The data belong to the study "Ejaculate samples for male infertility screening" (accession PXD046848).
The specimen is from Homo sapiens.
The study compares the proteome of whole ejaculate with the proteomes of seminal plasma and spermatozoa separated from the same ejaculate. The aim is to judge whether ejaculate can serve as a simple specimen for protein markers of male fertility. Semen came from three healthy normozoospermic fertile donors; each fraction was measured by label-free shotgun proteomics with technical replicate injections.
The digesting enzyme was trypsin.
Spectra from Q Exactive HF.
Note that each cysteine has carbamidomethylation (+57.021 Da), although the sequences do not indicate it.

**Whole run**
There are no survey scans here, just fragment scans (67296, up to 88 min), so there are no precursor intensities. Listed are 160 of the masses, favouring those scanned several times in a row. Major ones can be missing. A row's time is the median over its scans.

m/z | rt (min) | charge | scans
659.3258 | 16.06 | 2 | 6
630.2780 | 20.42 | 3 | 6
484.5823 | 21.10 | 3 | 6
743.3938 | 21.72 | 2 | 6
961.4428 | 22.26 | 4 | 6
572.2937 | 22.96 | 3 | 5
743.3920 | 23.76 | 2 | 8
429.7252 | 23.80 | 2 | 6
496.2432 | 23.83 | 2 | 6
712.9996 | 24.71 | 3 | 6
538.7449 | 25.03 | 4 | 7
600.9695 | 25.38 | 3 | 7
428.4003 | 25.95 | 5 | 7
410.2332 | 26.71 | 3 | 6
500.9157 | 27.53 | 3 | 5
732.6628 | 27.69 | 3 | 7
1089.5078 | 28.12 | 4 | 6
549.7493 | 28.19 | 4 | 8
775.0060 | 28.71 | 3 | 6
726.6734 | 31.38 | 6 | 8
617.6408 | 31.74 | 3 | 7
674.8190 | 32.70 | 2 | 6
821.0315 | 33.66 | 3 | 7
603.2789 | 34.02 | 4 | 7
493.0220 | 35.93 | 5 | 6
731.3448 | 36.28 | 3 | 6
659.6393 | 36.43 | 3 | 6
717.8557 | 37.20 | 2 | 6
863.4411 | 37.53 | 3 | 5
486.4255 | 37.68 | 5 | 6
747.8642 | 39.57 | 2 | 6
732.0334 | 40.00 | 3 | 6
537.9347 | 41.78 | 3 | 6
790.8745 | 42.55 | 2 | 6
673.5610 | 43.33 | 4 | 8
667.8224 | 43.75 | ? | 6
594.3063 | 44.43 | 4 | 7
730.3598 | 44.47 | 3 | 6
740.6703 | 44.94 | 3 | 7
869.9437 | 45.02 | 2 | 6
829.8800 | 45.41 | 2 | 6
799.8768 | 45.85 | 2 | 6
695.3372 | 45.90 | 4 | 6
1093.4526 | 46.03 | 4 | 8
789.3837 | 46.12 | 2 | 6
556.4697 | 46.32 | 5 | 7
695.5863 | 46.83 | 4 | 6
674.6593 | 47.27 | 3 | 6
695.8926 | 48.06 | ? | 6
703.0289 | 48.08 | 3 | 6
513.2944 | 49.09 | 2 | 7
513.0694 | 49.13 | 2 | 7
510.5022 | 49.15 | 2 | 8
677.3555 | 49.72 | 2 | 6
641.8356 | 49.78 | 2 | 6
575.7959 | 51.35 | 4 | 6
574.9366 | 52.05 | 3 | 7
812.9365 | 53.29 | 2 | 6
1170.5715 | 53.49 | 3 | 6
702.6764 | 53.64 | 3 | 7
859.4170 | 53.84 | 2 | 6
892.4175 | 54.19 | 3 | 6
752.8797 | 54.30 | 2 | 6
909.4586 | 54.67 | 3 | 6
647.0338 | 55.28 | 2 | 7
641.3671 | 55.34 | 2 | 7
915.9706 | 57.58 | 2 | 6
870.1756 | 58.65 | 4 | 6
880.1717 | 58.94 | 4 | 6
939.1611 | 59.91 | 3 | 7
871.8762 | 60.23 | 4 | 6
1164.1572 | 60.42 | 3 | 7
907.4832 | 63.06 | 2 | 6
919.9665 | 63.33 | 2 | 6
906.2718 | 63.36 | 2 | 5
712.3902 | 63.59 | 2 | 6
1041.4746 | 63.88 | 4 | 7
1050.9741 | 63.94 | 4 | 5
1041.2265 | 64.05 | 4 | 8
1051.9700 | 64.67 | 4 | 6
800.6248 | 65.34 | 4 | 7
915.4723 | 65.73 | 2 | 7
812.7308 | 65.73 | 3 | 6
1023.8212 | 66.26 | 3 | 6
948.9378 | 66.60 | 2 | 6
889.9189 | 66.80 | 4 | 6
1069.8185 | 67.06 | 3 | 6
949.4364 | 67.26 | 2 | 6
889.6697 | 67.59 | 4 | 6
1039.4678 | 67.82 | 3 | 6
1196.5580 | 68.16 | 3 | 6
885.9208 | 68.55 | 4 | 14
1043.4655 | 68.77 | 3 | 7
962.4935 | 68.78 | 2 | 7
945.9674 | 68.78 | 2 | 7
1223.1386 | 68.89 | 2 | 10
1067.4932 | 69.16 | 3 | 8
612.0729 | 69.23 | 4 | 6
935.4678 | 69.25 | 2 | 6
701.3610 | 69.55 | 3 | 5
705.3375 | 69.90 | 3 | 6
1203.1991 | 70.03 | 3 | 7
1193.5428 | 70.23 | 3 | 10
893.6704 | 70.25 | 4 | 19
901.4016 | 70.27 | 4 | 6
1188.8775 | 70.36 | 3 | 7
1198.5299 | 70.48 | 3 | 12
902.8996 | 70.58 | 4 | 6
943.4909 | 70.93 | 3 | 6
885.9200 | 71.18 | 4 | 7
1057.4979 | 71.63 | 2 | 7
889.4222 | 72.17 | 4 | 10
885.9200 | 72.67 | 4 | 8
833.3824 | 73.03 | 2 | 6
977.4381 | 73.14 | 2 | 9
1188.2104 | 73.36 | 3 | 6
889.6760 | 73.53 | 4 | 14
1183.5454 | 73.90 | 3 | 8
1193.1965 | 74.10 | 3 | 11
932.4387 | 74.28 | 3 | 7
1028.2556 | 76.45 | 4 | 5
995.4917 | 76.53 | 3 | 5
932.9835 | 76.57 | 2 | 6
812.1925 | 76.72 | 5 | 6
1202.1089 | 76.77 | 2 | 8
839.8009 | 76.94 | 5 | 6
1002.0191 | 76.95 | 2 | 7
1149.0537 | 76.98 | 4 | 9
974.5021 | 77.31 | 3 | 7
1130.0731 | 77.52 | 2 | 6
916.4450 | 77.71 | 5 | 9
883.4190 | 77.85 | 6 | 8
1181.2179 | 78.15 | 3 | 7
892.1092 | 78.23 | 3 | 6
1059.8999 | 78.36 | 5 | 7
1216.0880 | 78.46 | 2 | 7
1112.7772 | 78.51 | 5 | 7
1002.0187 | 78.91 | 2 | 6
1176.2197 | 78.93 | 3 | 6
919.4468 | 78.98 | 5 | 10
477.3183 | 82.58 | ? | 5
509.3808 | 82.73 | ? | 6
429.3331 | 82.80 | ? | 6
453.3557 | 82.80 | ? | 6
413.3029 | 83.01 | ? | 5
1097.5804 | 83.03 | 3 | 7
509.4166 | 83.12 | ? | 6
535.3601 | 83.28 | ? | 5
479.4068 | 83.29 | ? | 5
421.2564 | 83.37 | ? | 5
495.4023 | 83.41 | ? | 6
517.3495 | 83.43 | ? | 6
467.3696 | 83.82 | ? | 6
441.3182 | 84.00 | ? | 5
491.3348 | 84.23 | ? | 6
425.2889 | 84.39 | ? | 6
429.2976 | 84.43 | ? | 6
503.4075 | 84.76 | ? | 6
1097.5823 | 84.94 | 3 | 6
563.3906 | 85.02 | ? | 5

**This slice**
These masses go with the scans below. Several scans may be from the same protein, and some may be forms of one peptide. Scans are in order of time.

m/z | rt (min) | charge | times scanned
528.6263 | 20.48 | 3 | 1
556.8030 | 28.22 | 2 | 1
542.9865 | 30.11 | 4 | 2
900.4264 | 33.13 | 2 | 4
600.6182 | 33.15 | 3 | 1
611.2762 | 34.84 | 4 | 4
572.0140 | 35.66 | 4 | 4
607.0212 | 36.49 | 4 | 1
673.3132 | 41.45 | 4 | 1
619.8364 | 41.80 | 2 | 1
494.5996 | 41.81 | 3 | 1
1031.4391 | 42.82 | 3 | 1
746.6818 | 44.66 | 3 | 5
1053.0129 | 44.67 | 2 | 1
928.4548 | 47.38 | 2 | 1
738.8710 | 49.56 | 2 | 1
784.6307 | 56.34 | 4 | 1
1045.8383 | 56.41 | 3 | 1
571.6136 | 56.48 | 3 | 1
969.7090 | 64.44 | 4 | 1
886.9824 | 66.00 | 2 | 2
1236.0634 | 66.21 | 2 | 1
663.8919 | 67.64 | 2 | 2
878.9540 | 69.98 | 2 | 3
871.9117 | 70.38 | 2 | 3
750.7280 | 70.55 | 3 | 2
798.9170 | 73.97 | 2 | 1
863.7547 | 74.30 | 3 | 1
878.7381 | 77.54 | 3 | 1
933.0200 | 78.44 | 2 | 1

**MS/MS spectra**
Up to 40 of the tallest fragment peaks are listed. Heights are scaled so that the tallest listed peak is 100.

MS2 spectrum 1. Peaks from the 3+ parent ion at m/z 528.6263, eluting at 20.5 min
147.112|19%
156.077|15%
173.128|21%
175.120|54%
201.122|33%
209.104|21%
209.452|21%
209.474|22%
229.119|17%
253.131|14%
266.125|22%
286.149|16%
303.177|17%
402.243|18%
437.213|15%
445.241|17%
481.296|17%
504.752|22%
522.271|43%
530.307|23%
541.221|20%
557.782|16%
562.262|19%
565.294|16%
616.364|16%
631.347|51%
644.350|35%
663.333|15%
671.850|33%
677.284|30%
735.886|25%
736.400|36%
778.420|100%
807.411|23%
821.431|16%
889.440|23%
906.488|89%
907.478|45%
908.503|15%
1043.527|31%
Peak annotations:
  175.120 y1
  201.122 int. DL-28
  209.104 int. AH
  229.119 int. DL
  266.125 int. HQ
  286.149 y2-17
  303.177 y2
  402.243 y3
  437.213 int. DLAH
  522.271 y8(2+)
  530.307 y4
  557.782 y9(2+)
  631.347 y5
  663.333 y11-17(2+)
  671.850 y11(2+)
  735.886 y12(2+)
  778.420 y6
  889.440 y7-17
  906.488 y7
  1043.527 y8
Sequence: IKDLAHQFTQVQR, probability 99%

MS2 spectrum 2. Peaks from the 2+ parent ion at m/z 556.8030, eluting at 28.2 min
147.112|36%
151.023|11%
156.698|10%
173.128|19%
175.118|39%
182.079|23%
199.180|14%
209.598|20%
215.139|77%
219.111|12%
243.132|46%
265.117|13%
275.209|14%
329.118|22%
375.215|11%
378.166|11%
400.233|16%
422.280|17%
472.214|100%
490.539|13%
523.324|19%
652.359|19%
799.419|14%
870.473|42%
Peak annotations:
  147.112 y1
  215.139 a2
  219.111 int. AF
  243.132 b2
  275.209 y2
  378.166 int. FET
  422.280 y3
  523.324 y4
  652.359 y5
  799.419 y6
  870.473 y7
Sequence: LEAFETFKK, probability 99%

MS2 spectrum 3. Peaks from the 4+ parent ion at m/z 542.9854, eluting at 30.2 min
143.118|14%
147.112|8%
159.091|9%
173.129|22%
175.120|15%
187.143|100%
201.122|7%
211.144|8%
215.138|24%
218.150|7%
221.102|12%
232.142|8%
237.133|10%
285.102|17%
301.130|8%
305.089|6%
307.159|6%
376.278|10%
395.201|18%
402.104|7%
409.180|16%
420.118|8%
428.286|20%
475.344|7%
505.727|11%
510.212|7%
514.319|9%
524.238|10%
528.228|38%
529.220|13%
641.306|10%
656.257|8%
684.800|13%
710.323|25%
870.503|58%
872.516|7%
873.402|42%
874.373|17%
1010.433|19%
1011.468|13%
Peak annotations:
  159.091 W immonium
  175.120 y1
  221.102 b2-64
  232.142 y2
  285.102 b2
  305.089 int. CGS
  395.201 y3
  420.118 int. CGSD
  505.727 y7(2+)
  510.212 y12(3+)
  524.238 y4
  528.228 b5
  641.306 b6
  684.800 y11(2+)
  710.323 y5
  873.402 y6
  1010.433 y7
  1011.468 y17(2+)
Sequence: M[Oxidation]HSVGICGSDVHYWEYGR, probability 99%

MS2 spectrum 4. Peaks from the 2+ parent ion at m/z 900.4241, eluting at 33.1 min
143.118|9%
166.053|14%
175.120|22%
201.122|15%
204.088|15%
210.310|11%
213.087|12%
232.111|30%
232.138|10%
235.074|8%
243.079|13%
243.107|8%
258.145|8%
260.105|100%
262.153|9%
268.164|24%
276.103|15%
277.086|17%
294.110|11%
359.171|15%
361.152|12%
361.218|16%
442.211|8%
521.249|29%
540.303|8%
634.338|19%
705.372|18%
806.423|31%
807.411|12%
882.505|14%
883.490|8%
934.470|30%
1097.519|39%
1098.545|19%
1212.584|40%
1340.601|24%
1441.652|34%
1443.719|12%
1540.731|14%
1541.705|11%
Peak annotations:
  175.120 y1
  201.122 int. VT
  232.111 a2
  260.105 b2
  262.153 y2
  359.171 b3
  361.152 int. CVT
  361.218 y3
  442.211 b4-18
  521.249 y4
  634.338 y5
  705.372 y6
  806.423 y7
  934.470 y8
  1097.519 y9
  1212.584 y10
  1340.601 y11
  1441.652 y12
  1540.731 y13
Sequence: VCVTQDYQTALCVSR, probability 99%

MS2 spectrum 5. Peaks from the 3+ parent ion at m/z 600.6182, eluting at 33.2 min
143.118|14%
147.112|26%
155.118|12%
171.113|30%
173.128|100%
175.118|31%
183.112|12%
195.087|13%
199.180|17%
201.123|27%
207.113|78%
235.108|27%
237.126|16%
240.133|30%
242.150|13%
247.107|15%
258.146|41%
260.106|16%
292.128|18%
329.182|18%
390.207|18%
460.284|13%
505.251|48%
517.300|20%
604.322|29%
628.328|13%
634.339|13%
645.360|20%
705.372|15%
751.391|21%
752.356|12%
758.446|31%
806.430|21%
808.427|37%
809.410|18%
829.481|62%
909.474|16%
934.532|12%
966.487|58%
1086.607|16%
Same neutral mass as scan 4, in a different charge state and at about the same time. Shared peaks include that scan's b2, y1, y5, y6 and y7.
Peak annotations:
  175.118 y1
  260.106 b2
  634.339 y5
  705.372 y6
  806.430 y7
Sequence: VCVTQDYQTALCVSR, probability 90%
Probably co-isolated: AYGTGFVGCLR, 2+, precursor 600.80. Ions: b2 235.108, b3 292.128, y4 505.251, y5 604.322, y6 751.391, y9 966.487

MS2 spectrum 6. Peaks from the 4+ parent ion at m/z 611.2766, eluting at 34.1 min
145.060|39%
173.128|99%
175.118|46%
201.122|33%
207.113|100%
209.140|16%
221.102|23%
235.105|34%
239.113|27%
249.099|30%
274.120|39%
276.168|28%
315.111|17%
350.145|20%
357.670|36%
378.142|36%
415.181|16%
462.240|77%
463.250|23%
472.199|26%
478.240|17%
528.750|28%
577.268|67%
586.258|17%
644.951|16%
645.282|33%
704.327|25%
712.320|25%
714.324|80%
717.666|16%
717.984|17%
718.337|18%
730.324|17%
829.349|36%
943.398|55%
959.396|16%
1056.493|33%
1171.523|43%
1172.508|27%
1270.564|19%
Peak annotations: none made
Sequence: unassigned

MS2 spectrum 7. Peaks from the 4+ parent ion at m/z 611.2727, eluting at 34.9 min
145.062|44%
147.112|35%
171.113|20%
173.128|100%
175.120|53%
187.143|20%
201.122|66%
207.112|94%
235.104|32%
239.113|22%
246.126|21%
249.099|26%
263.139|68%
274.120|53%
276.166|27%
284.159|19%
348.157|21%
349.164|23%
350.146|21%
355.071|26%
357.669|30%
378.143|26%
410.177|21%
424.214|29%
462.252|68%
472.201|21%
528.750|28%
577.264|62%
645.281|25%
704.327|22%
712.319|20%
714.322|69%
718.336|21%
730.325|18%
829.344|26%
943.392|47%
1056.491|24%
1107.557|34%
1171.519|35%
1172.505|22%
Peak annotations: none made
Sequence: no reliable match

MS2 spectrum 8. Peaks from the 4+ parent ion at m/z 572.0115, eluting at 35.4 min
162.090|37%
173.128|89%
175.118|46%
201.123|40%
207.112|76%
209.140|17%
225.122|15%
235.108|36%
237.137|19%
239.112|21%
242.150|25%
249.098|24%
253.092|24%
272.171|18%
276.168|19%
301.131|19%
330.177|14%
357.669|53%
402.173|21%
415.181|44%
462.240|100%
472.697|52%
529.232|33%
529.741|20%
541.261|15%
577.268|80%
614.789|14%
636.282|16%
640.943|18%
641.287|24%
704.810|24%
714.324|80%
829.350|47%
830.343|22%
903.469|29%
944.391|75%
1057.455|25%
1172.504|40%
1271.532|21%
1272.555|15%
Peak annotations: none made
Sequence: unassigned

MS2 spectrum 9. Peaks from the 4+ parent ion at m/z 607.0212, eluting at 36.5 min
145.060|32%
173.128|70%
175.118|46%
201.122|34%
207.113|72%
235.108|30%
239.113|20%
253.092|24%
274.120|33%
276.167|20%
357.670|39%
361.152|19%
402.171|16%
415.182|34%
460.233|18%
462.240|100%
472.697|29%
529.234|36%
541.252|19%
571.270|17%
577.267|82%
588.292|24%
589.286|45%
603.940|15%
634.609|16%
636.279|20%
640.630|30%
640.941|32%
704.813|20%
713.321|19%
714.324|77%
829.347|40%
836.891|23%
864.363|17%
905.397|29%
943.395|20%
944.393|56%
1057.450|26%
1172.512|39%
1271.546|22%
Peak annotations: none made
Sequence: unidentified

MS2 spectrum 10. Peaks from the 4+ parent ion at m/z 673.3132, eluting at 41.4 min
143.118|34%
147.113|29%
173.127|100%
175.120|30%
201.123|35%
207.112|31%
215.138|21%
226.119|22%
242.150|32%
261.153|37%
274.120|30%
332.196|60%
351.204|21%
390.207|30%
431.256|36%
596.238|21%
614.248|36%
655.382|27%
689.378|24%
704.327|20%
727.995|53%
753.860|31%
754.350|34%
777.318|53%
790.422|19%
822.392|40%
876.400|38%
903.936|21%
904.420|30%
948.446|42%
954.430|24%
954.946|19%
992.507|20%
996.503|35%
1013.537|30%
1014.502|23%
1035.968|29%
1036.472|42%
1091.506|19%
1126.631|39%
Peak annotations: none made
Sequence: not identified

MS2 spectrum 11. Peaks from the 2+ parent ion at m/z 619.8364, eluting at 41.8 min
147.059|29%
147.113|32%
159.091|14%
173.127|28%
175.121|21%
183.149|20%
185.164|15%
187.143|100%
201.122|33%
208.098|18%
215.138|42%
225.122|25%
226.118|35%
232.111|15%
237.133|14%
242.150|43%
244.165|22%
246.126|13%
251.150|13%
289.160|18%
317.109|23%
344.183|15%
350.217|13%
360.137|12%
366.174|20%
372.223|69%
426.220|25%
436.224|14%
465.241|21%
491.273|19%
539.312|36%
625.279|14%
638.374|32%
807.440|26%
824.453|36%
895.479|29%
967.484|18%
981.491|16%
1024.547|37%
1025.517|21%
Peak annotations:
  159.091 W immonium
  175.121 y1
  187.143 a2
  215.138 b2
  251.150 int. IH
  289.160 y3
  344.183 b3
  350.217 int. VIH
  426.220 y4
  539.312 y5
  638.374 y6
  807.440 y7-17
  824.453 y7
  895.479 y8
  1024.547 y9
Sequence: TLEAWVIHGGR, probability 99%

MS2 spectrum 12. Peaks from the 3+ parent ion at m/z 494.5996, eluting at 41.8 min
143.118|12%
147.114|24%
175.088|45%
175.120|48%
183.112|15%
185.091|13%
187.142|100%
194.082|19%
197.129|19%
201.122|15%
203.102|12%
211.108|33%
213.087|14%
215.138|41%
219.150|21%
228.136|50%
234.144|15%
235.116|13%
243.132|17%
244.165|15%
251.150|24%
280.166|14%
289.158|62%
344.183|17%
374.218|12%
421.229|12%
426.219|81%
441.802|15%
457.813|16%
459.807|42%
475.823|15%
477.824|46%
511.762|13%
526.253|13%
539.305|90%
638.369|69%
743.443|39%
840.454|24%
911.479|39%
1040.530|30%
Against scan 11, this peptide measures about 243.12 Da heavier. The peaks in common include scan 11's y1, y3, y4, y5 and y6.
Peak annotations:
  175.120 y1
  187.142 int. TL-28
  197.129 int. TL-18
  211.108 b2-17
  215.138 int. TL
  228.136 b2
  243.132 int. LE
  251.150 int. IH
  289.158 y3
  344.183 int. TLE
  426.219 y4
  511.762 y9-18(2+)
  539.305 y5
  638.369 y6
  840.454 y7
  911.479 y8
  1040.530 y9
Sequence: VQTLEAW[Oxidation]VIHGGR, probability 90%

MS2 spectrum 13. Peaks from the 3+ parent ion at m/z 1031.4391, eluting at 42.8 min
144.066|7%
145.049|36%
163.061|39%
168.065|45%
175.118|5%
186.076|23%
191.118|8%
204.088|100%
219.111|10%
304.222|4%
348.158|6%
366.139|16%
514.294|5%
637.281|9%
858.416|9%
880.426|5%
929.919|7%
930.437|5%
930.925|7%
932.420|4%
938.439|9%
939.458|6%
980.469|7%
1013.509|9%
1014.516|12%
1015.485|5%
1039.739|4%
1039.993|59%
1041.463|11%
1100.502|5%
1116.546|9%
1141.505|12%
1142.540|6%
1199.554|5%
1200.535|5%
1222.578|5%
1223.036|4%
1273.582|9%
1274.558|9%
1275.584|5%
Peak annotations:
  144.066 ox HexNAc fragment
  168.065 ox HexNAc-2H2O
  175.118 y1
  186.076 ox HexNAc-H2O
  191.118 a2
  204.088 ox HexNAc
  219.111 b2
  348.158 b3
  366.139 ox HexHexNAc
  938.439 Y0(2+)
  1039.993 Y1(2+)
  1100.502 b10
  1141.505 Y2(2+)
  1199.554 b11
Sequence: FAEAACDVVHVMLN[Glycan:HexNAc2Hex5]GSR, probability 90%

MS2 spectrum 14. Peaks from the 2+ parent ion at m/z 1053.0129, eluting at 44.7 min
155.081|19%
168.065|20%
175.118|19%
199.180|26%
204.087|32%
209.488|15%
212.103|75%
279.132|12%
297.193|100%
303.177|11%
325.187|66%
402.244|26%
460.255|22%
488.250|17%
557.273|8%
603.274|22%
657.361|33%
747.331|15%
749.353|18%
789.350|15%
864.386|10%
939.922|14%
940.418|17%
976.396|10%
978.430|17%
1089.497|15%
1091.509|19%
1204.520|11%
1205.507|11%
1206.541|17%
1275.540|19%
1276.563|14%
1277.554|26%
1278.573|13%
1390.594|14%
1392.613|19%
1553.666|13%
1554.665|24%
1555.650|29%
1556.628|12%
Peak annotations:
  175.118 y1
  199.180 a2
  212.103 int. PGG
  303.177 y2
  325.187 int. IPGG
  402.244 y3
  488.250 int. PGGIY
  749.353 y5
  864.386 y6
  939.922 y16(2+)
  940.418 y16(2+) M+1
  978.430 y7
  1091.509 y8
  1206.541 y9
  1277.554 y10
  1554.665 y12
Sequence: IIPGGIYNADLNDEW[Dioxidation]VQR, probability 90%

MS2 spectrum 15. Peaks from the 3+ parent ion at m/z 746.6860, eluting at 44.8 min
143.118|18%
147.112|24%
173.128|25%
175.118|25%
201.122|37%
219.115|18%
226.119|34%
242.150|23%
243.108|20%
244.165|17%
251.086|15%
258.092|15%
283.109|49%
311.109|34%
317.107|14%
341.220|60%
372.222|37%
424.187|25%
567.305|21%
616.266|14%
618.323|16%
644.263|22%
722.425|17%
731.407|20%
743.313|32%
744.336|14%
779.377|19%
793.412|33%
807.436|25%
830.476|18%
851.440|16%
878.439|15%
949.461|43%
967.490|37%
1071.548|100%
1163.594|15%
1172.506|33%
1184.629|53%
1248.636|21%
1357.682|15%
Peak annotations:
  147.112 y1
  173.128 a2
  201.122 b2
  244.165 y2
  341.220 y3
  567.305 y5
  793.412 y7
  1163.594 y10
  1172.506 b11
Sequence: SLATLCDGPCPCLPEPEPPK, probability 90%

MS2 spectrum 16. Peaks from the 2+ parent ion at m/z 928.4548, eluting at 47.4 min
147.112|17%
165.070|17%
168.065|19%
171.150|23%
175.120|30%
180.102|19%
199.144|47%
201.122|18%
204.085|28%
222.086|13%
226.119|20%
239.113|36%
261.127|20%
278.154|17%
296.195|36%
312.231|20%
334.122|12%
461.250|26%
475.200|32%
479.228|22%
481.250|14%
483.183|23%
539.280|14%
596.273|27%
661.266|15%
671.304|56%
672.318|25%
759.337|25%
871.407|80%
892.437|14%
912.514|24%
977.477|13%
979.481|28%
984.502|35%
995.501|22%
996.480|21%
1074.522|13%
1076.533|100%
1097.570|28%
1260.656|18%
Peak annotations:
  175.120 y1
  239.113 b2
  483.183 b4
  596.273 b5
  661.266 y5
  759.337 b6
  871.407 y7
  984.502 y8
  1097.570 y9
  1260.656 y10
Sequence: THEDLYIIPIPNCDR, probability 99%

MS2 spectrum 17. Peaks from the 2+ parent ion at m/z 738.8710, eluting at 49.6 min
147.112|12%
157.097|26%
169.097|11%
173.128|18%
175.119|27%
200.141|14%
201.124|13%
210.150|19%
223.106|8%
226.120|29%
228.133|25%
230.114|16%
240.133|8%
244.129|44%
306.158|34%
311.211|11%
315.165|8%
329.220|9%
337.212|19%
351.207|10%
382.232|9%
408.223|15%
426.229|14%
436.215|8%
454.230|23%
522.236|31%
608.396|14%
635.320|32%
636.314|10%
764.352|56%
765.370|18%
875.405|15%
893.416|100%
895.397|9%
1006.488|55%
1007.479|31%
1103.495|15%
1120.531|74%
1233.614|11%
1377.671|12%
Peak annotations:
  157.097 b2
  173.128 int. SL-28
  175.119 y1
  200.141 int. LN-28
  201.124 int. SL
  226.120 b3-18
  228.133 int. LN
  244.129 b3
  306.158 y2
  315.165 int. SLN
  454.230 b5-17
  522.236 y4
  635.320 y5
  764.352 y6
  1006.488 y8
  1103.495 y9-17
  1120.531 y9
  1233.614 y10
  1377.671 y12
Sequence: VGSLNLEELSEMR, probability 99%

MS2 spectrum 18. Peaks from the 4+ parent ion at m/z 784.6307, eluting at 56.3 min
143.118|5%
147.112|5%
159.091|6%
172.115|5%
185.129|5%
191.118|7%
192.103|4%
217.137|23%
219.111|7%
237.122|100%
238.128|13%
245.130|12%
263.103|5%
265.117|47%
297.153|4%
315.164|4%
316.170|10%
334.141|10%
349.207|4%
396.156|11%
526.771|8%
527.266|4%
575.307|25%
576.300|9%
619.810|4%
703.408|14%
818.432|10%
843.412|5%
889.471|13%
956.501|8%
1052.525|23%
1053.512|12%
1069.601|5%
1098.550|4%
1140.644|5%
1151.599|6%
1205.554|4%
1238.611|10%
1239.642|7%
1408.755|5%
Peak annotations:
  147.112 y1
  159.091 W immonium
  185.129 int. LA
  191.118 int. AF-28
  217.137 int. ML-28
  219.111 int. AF
  237.122 a2
  245.130 int. ML
  263.103 int. FD
  265.117 b2
  297.153 y8(3+)
  315.164 int. ADK
  316.170 int. MLA
  334.141 int. AFD
  349.207 y3
  396.156 b3
  526.771 y9(2+)
  575.307 y5
  576.300 y10(2+)
  619.810 y11(2+)
  703.408 y6
  818.432 y7
  889.471 y8
  1052.525 y9
  1151.599 y10
  1238.611 y11
  1408.755 y13
Sequence: TYMLAFDVNDEKNWGLSVYADKPETTK, probability 90%

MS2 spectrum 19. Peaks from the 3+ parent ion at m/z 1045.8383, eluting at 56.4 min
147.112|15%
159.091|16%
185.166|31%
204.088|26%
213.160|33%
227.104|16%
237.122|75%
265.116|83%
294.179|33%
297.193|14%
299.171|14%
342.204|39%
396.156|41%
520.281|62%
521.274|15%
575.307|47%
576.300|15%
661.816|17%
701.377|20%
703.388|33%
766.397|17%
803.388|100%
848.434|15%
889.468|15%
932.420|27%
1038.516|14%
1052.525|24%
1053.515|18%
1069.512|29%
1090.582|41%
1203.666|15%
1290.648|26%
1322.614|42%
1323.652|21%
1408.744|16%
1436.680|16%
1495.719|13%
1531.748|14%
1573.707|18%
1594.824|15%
The same neutral mass as scan 18, at another charge and at about the same time. Shared peaks include scan 18's b2, b3, y1, y5, y8, y9, y10(2+) and y13.
Peak annotations:
  147.112 y1
  159.091 W immonium
  237.122 a2
  265.116 b2
  396.156 b3
  575.307 y5
  576.300 y10(2+)
  703.388 y6
  889.468 y8
  1052.525 y9
  1408.744 y13
  1594.824 y14
Sequence: TYMLAFDVNDEKNWGLSVYADKPETTK, probability 90%

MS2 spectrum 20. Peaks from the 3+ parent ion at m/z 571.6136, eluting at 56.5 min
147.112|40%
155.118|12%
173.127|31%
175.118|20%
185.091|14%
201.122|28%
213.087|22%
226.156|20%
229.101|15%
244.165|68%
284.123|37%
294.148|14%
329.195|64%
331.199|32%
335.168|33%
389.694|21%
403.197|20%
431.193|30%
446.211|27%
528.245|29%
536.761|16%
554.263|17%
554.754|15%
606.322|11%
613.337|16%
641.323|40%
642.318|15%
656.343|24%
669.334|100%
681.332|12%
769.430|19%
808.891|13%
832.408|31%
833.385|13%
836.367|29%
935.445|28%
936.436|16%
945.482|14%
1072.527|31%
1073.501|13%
Peak annotations:
  147.112 y1
  226.156 y2-18
  244.165 y2
  284.123 int. PDA
  331.199 y3
  389.694 b7(2+)
  431.193 int. PDAF
  528.245 b5
  536.761 y9(2+)
  554.263 b10(2+)
  606.322 y5
  613.337 a6
  641.323 b6
  681.332 int. PDAFIH
  836.367 y7
  935.445 y8
  1072.527 y9
Sequence: PPDAFIHVDDFQSPK, probability 99%

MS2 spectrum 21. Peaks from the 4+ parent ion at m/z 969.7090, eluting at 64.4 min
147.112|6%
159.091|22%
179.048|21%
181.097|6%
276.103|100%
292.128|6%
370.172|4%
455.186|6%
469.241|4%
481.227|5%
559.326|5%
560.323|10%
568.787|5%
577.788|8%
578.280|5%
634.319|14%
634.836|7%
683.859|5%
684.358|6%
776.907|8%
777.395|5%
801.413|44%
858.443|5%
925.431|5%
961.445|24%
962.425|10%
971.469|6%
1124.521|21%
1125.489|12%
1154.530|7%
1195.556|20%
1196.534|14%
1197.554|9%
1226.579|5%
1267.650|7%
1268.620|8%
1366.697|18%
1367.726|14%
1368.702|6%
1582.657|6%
Peak annotations:
  147.112 y1
  159.091 W immonium
  292.128 int. YQ
  370.172 b4
  469.241 b5
  481.227 y8(2+)
  568.787 b11-18(2+)
  577.788 b11(2+)
  634.319 b12(2+)
  683.859 b13(2+)
  684.358 b13(2+) M+1
  776.907 b14(2+)
  801.413 y7
  858.443 b15(2+)
  961.445 y8
  1124.521 y9
  1195.556 y10
  1267.650 b12
  1366.697 b13
Sequence: SPNAVVGHYTQLVWYSTYQVGCGIAYCPNQDSLK, probability 90%

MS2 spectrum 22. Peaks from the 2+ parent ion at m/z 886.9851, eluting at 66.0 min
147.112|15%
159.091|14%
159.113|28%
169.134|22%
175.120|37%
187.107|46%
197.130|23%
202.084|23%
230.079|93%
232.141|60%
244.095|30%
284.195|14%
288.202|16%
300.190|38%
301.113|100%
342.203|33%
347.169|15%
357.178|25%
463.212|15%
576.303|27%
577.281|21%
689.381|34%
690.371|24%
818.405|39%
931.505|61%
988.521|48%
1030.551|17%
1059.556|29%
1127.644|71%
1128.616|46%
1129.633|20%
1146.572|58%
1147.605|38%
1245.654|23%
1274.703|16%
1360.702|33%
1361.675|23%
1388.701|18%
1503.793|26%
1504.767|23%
Peak annotations:
  159.113 a2
  175.120 y1
  187.107 b2
  232.141 y2
  300.190 b3
  342.203 int. LLD
  347.169 y3
  577.281 y5
  690.371 y6
  931.505 y8
  988.521 y9
  1059.556 y10
  1146.572 y11
  1245.654 y12
  1360.702 y13
Sequence: SVLLDVSAGQLLMVDGR, probability 99%

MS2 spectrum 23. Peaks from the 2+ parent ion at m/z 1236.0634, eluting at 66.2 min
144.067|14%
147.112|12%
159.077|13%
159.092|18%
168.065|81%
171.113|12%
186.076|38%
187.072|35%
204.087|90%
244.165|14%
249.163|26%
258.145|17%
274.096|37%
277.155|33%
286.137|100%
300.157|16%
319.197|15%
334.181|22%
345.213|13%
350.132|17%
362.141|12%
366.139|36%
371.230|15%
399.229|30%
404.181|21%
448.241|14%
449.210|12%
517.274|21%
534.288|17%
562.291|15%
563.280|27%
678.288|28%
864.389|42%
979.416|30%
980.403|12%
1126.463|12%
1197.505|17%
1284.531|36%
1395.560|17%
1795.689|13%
Peak annotations:
  147.112 y1
  159.077 a2
  159.092 W immonium
  171.113 int. LG
  187.072 b2
  258.145 a3
  277.155 int. LY
  286.137 b3
  319.197 y3
  371.230 a4
  399.229 b4
  448.241 y4
  562.291 b5
  678.288 y6
  864.389 y7
  979.416 y8
  1126.463 y9
  1197.505 y10
  1284.531 y11
  1395.560 y12-17
Sequence: GEVLYLGYYQSAFDWDDETAK isolated at M+1, probability 99%

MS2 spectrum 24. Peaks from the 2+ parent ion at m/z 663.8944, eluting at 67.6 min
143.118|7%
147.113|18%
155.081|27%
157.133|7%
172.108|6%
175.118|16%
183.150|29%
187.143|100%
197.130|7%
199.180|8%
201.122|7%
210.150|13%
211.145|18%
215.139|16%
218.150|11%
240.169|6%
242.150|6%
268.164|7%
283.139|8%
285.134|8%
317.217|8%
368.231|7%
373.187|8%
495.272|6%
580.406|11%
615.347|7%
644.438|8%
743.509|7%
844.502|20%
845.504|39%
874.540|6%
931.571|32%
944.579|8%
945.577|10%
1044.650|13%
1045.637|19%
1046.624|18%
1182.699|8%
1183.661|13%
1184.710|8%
Peak annotations:
  147.113 y1
  201.122 y2-17
  218.150 y2
  268.164 int. GPI
  283.139 b4
  317.217 y3
  644.438 y6
  743.509 y7
  874.540 y8
  931.571 y9
  1044.650 y10
Sequence: GAGPIGMVTLLVAK, probability 99%

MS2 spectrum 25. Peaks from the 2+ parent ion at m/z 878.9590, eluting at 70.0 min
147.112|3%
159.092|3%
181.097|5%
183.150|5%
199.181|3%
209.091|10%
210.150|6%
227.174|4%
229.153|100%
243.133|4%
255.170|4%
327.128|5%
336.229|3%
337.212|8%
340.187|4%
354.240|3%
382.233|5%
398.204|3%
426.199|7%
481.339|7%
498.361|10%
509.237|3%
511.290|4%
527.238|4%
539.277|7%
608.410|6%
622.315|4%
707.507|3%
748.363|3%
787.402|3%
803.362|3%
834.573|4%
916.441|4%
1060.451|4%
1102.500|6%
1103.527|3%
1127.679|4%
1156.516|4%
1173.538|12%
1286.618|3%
Peak annotations:
  183.150 a2
  199.181 int. LI-28
  227.174 int. LI
  229.153 y2
  243.133 int. IE
  327.128 int. PDN
  340.187 y3-18
  426.199 int. PDNV
  539.277 b5
  622.315 b6-18
  787.402 b7
  916.441 b8
  1102.500 b10
  1156.516 b11-17
  1173.538 b11
  1286.618 b12
Sequence: LPDNVTFEEGALIEPL, probability 90%

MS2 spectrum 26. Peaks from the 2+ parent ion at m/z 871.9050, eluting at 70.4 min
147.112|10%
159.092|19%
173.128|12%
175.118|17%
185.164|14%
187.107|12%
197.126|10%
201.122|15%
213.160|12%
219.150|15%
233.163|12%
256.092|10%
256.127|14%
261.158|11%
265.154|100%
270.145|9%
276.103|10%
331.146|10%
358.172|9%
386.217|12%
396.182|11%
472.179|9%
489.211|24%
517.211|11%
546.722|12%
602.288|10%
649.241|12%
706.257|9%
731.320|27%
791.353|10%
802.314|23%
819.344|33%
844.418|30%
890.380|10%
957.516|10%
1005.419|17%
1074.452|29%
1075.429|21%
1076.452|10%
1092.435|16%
Peak annotations:
  173.128 int. SI-28
  187.107 int. SV
  201.122 int. SI
  233.163 int. IF-28
  261.158 int. IF
  265.154 y2
  276.103 b3
  358.172 int. GSNV
  472.179 b5-17
  489.211 b5
  649.241 b6
  706.257 b7
  791.353 a8
  802.314 b8-17
  819.344 b8
  890.380 b9
  1005.419 b10
  1075.429 b11-17
  1092.435 b11
Sequence: MGSNVCGIADSVSSIFV, probability 99%

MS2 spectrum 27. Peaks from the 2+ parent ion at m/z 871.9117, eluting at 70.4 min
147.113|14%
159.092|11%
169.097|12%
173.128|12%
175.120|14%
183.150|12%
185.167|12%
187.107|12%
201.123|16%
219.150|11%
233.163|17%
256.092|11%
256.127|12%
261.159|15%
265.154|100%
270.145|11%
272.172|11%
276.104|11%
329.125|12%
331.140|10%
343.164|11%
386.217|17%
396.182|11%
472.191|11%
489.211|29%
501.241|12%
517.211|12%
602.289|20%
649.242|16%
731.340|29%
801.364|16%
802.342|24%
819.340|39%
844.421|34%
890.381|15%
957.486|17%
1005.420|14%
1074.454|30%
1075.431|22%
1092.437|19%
The same precursor as scan 26 and at about the same time. Shared peaks include that scan's b3, b5, b6, b8, b9, b10, b11 and y2.
Peak annotations:
  169.097 int. SV-18
  173.128 int. SI-28
  187.107 int. SV
  201.123 int. SI
  233.163 int. IF-28
  261.159 int. IF
  265.154 y2
  276.104 b3
  331.140 int. CGI
  472.191 b5-17
  489.211 b5
  649.242 b6
  819.340 b8
  890.381 b9
  1005.420 b10
  1075.431 b11-17
  1092.437 b11
Sequence: MGSNVCGIADSVSSIFV, probability 99%

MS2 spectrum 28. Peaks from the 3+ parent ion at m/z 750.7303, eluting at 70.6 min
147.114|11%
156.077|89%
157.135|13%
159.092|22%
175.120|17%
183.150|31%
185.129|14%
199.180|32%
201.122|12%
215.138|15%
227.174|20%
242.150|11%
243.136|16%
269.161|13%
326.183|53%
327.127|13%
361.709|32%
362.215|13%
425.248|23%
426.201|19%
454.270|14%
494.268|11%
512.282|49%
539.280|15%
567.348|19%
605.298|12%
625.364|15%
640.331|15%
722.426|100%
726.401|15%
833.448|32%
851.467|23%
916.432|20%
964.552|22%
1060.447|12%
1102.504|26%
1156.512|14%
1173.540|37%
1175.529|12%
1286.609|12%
Compared with scan 25, the neutral mass is about 493.27 Da heavier. Recurring here: that scan's b5, b8, b10, b11 and b12. Shifted by that mass: that scan's y2 to 722.426 (y7 here).
Peak annotations:
  156.077 y1
  157.135 int. AL-28
  183.150 a2
  185.129 int. AL
  199.180 int. LI-28
  201.122 int. VT
  227.174 int. LI
  242.150 int. GAL
  269.161 y2
  326.183 y3
  327.127 int. PDN
  361.709 y7(2+)
  425.248 y4
  426.201 int. PDNV
  494.268 y5-18
  512.282 y5
  539.280 b5
  567.348 int. PLSVGI
  625.364 y6
  640.331 b6
  722.426 y7
  833.448 y8-18
  851.467 y8
  916.432 b8
  964.552 y9
  1102.504 b10
  1156.512 b11-17
  1173.540 b11
  1286.609 b12
Sequence: LPDNVTFEEGALIEPLSVGIH, probability 99%

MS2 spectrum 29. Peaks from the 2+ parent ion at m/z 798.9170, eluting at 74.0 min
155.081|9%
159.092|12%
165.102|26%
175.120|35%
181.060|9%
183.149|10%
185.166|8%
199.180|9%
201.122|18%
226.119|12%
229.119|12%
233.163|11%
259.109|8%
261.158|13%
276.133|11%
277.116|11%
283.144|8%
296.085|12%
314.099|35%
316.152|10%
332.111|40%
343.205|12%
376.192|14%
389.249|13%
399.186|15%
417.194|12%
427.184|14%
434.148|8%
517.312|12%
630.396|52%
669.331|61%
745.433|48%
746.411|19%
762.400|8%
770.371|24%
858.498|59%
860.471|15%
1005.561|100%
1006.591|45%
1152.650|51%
Peak annotations:
  175.120 y1
  201.122 int. DL-28
  229.119 int. DL
  314.099 b3-18
  316.152 int. SDL
  332.111 b3
  389.249 y3
  427.184 b4-18
  517.312 y4
  630.396 y5
  745.433 y6
  858.498 y7
  1005.561 y8
  1152.650 y9
Sequence: ESDLFFLDLQTLR, probability 99%

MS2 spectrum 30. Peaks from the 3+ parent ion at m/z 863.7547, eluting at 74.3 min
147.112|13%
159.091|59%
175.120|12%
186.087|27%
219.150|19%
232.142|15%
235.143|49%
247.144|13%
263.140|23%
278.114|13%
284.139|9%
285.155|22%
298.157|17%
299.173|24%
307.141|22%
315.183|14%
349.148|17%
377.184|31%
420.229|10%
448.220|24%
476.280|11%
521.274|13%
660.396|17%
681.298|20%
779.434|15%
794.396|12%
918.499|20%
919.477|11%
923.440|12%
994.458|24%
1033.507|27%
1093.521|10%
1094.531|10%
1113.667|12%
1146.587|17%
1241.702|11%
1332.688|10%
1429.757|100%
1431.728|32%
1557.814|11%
Peak annotations:
  147.112 y1
  159.091 W immonium
  219.150 a2
  247.144 b2
  307.141 y2
  349.148 int. NYA
  420.229 y3
  521.274 y4
  681.298 y5
  794.396 y6
  923.440 y7
  994.458 y8
  1093.521 y9
  1094.531 b10
Sequence: FVELGLSNYASWEVAEICTLCK, probability 99%
Probably co-isolated: VYNAVANLWKPWLDEEAISTLR, 3+, precursor 863.46. Ions: y1 175.120, b2 263.140, b4 448.220, y4 476.280, y9 1033.507, y13 1557.814

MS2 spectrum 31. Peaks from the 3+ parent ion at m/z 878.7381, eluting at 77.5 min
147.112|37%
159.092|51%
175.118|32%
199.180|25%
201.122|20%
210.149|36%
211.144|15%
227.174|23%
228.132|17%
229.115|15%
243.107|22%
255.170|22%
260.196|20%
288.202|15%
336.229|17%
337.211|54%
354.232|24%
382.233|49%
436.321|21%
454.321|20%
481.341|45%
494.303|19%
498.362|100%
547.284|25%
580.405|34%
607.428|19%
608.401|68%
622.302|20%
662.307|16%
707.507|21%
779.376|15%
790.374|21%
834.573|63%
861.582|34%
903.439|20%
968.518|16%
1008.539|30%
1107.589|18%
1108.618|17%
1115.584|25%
Peak annotations:
  147.112 y1
  159.092 W immonium
  243.107 b2
  260.196 y2
  494.303 y4
  1008.539 y10
  1107.589 y11
Sequence: NQQMCGGCWAFSVVGAVESAYAIK isolated at M+1, probability 65%; or another sequence or form, probability 35%

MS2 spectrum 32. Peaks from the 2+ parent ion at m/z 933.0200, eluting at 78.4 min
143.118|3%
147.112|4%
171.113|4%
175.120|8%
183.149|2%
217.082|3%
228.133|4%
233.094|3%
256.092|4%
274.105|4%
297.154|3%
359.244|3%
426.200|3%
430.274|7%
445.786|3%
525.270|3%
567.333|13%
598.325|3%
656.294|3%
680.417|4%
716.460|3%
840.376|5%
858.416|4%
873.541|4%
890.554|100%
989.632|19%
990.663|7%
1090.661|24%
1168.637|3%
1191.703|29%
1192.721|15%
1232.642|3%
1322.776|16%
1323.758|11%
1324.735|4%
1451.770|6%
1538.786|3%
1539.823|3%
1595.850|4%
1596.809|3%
Peak annotations:
  143.118 int. GL-28
  171.113 int. GL
  175.120 y1
  217.082 int. SE
  228.133 int. GLG
  233.094 int. MT
  359.244 y3
  430.274 y4
  525.270 b6-18
  567.333 y5
  680.417 y6
  858.416 b9-18
  873.541 y8-17
  890.554 y8
  989.632 y9
  1090.661 y10
  1191.703 y11
  1322.776 y12
  1595.850 y15
Sequence: VGLGSEMTTVPLLHAAIR, probability 99%

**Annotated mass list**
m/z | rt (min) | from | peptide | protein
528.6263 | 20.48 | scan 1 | IKDLAHQFTQVQR | CD38
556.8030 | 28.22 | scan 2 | LEAFETFKK | SORD
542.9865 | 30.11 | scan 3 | M[Oxidation]HSVGICGSDVHYWEYGR | SORD
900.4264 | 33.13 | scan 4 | VCVTQDYQTALCVSR | SPOCK1
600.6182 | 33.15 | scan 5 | VCVTQDYQTALCVSR | SPOCK1
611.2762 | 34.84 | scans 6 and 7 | unlabelled | -
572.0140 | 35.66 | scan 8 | unlabelled | -
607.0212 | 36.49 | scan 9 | unlabelled | -
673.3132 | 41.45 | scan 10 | unlabelled | -
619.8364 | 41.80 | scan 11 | TLEAWVIHGGR | CD38
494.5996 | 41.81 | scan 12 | VQTLEAW[Oxidation]VIHGGR | CD38
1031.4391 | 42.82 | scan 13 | FAEAACDVVHVMLN[Glycan:HexNAc2Hex5]GSR | CD38
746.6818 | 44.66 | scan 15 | SLATLCDGPCPCLPEPEPPK | SPOCK1
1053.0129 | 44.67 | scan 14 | IIPGGIYNADLNDEW[Dioxidation]VQR | CST1
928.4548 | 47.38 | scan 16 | THEDLYIIPIPNCDR | IGFBP4
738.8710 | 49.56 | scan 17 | VGSLNLEELSEMR | OS9
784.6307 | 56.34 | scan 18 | TYMLAFDVNDEKNWGLSVYADKPETTK | ORM1
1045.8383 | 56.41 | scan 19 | TYMLAFDVNDEKNWGLSVYADKPETTK | ORM1
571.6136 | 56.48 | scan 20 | PPDAFIHVDDFQSPK | FUT3 (or a close relative)
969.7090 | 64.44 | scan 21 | SPNAVVGHYTQLVWYSTYQVGCGIAYCPNQDSLK | CRISP2
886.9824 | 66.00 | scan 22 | SVLLDVSAGQLLMVDGR | PLBD2
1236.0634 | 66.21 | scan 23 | GEVLYLGYYQSAFDWDDETAK isolated at M+1 | OS9
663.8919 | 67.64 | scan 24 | GAGPIGMVTLLVAK | SORD
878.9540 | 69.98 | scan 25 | LPDNVTFEEGALIEPL | SORD
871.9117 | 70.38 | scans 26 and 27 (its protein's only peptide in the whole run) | MGSNVCGIADSVSSIFV | CTSO (rests on one peptide)
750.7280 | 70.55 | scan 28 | LPDNVTFEEGALIEPLSVGIH | SORD
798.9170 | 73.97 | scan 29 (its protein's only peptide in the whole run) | ESDLFFLDLQTLR | BMP8A (or a close relative) (rests on one peptide)
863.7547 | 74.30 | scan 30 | FVELGLSNYASWEVAEICTLCK | AKR7A2
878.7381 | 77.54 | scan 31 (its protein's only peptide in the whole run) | NQQMCGGCWAFSVVGAVESAYAIK isolated at M+1 (uncertain) | CTSO, if the peptide is right (rests on one peptide)
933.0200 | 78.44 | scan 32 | VGLGSEMTTVPLLHAAIR | SORD

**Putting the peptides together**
- Scans 1, 11, 12 and 13: 4 peptides of ADP-ribosyl cyclase/cyclic ADP-ribose hydrolase 1 (CD38, P28907). These scans cover residues 128-140, 196-212 and 235-247 of its 300 residues.
- Scans 2, 3, 24, 25, 28 and 32: 6 peptides of Sorbitol dehydrogenase (SORD, Q00796). These scans cover residues 39-56, 143-163, 180-193, 273-290 and 332-340 of its 357 residues.
- Scans 4, 5 and 15: 2 peptides of Testican-1 (SPOCK1, Q08629). These scans cover residues 96-110 and 171-190 of its 439 residues.
- Scans 17 and 23: 2 peptides of Protein OS-9 (OS9, Q13438). These scans cover residues 28-40 and 140-160 of its 667 residues.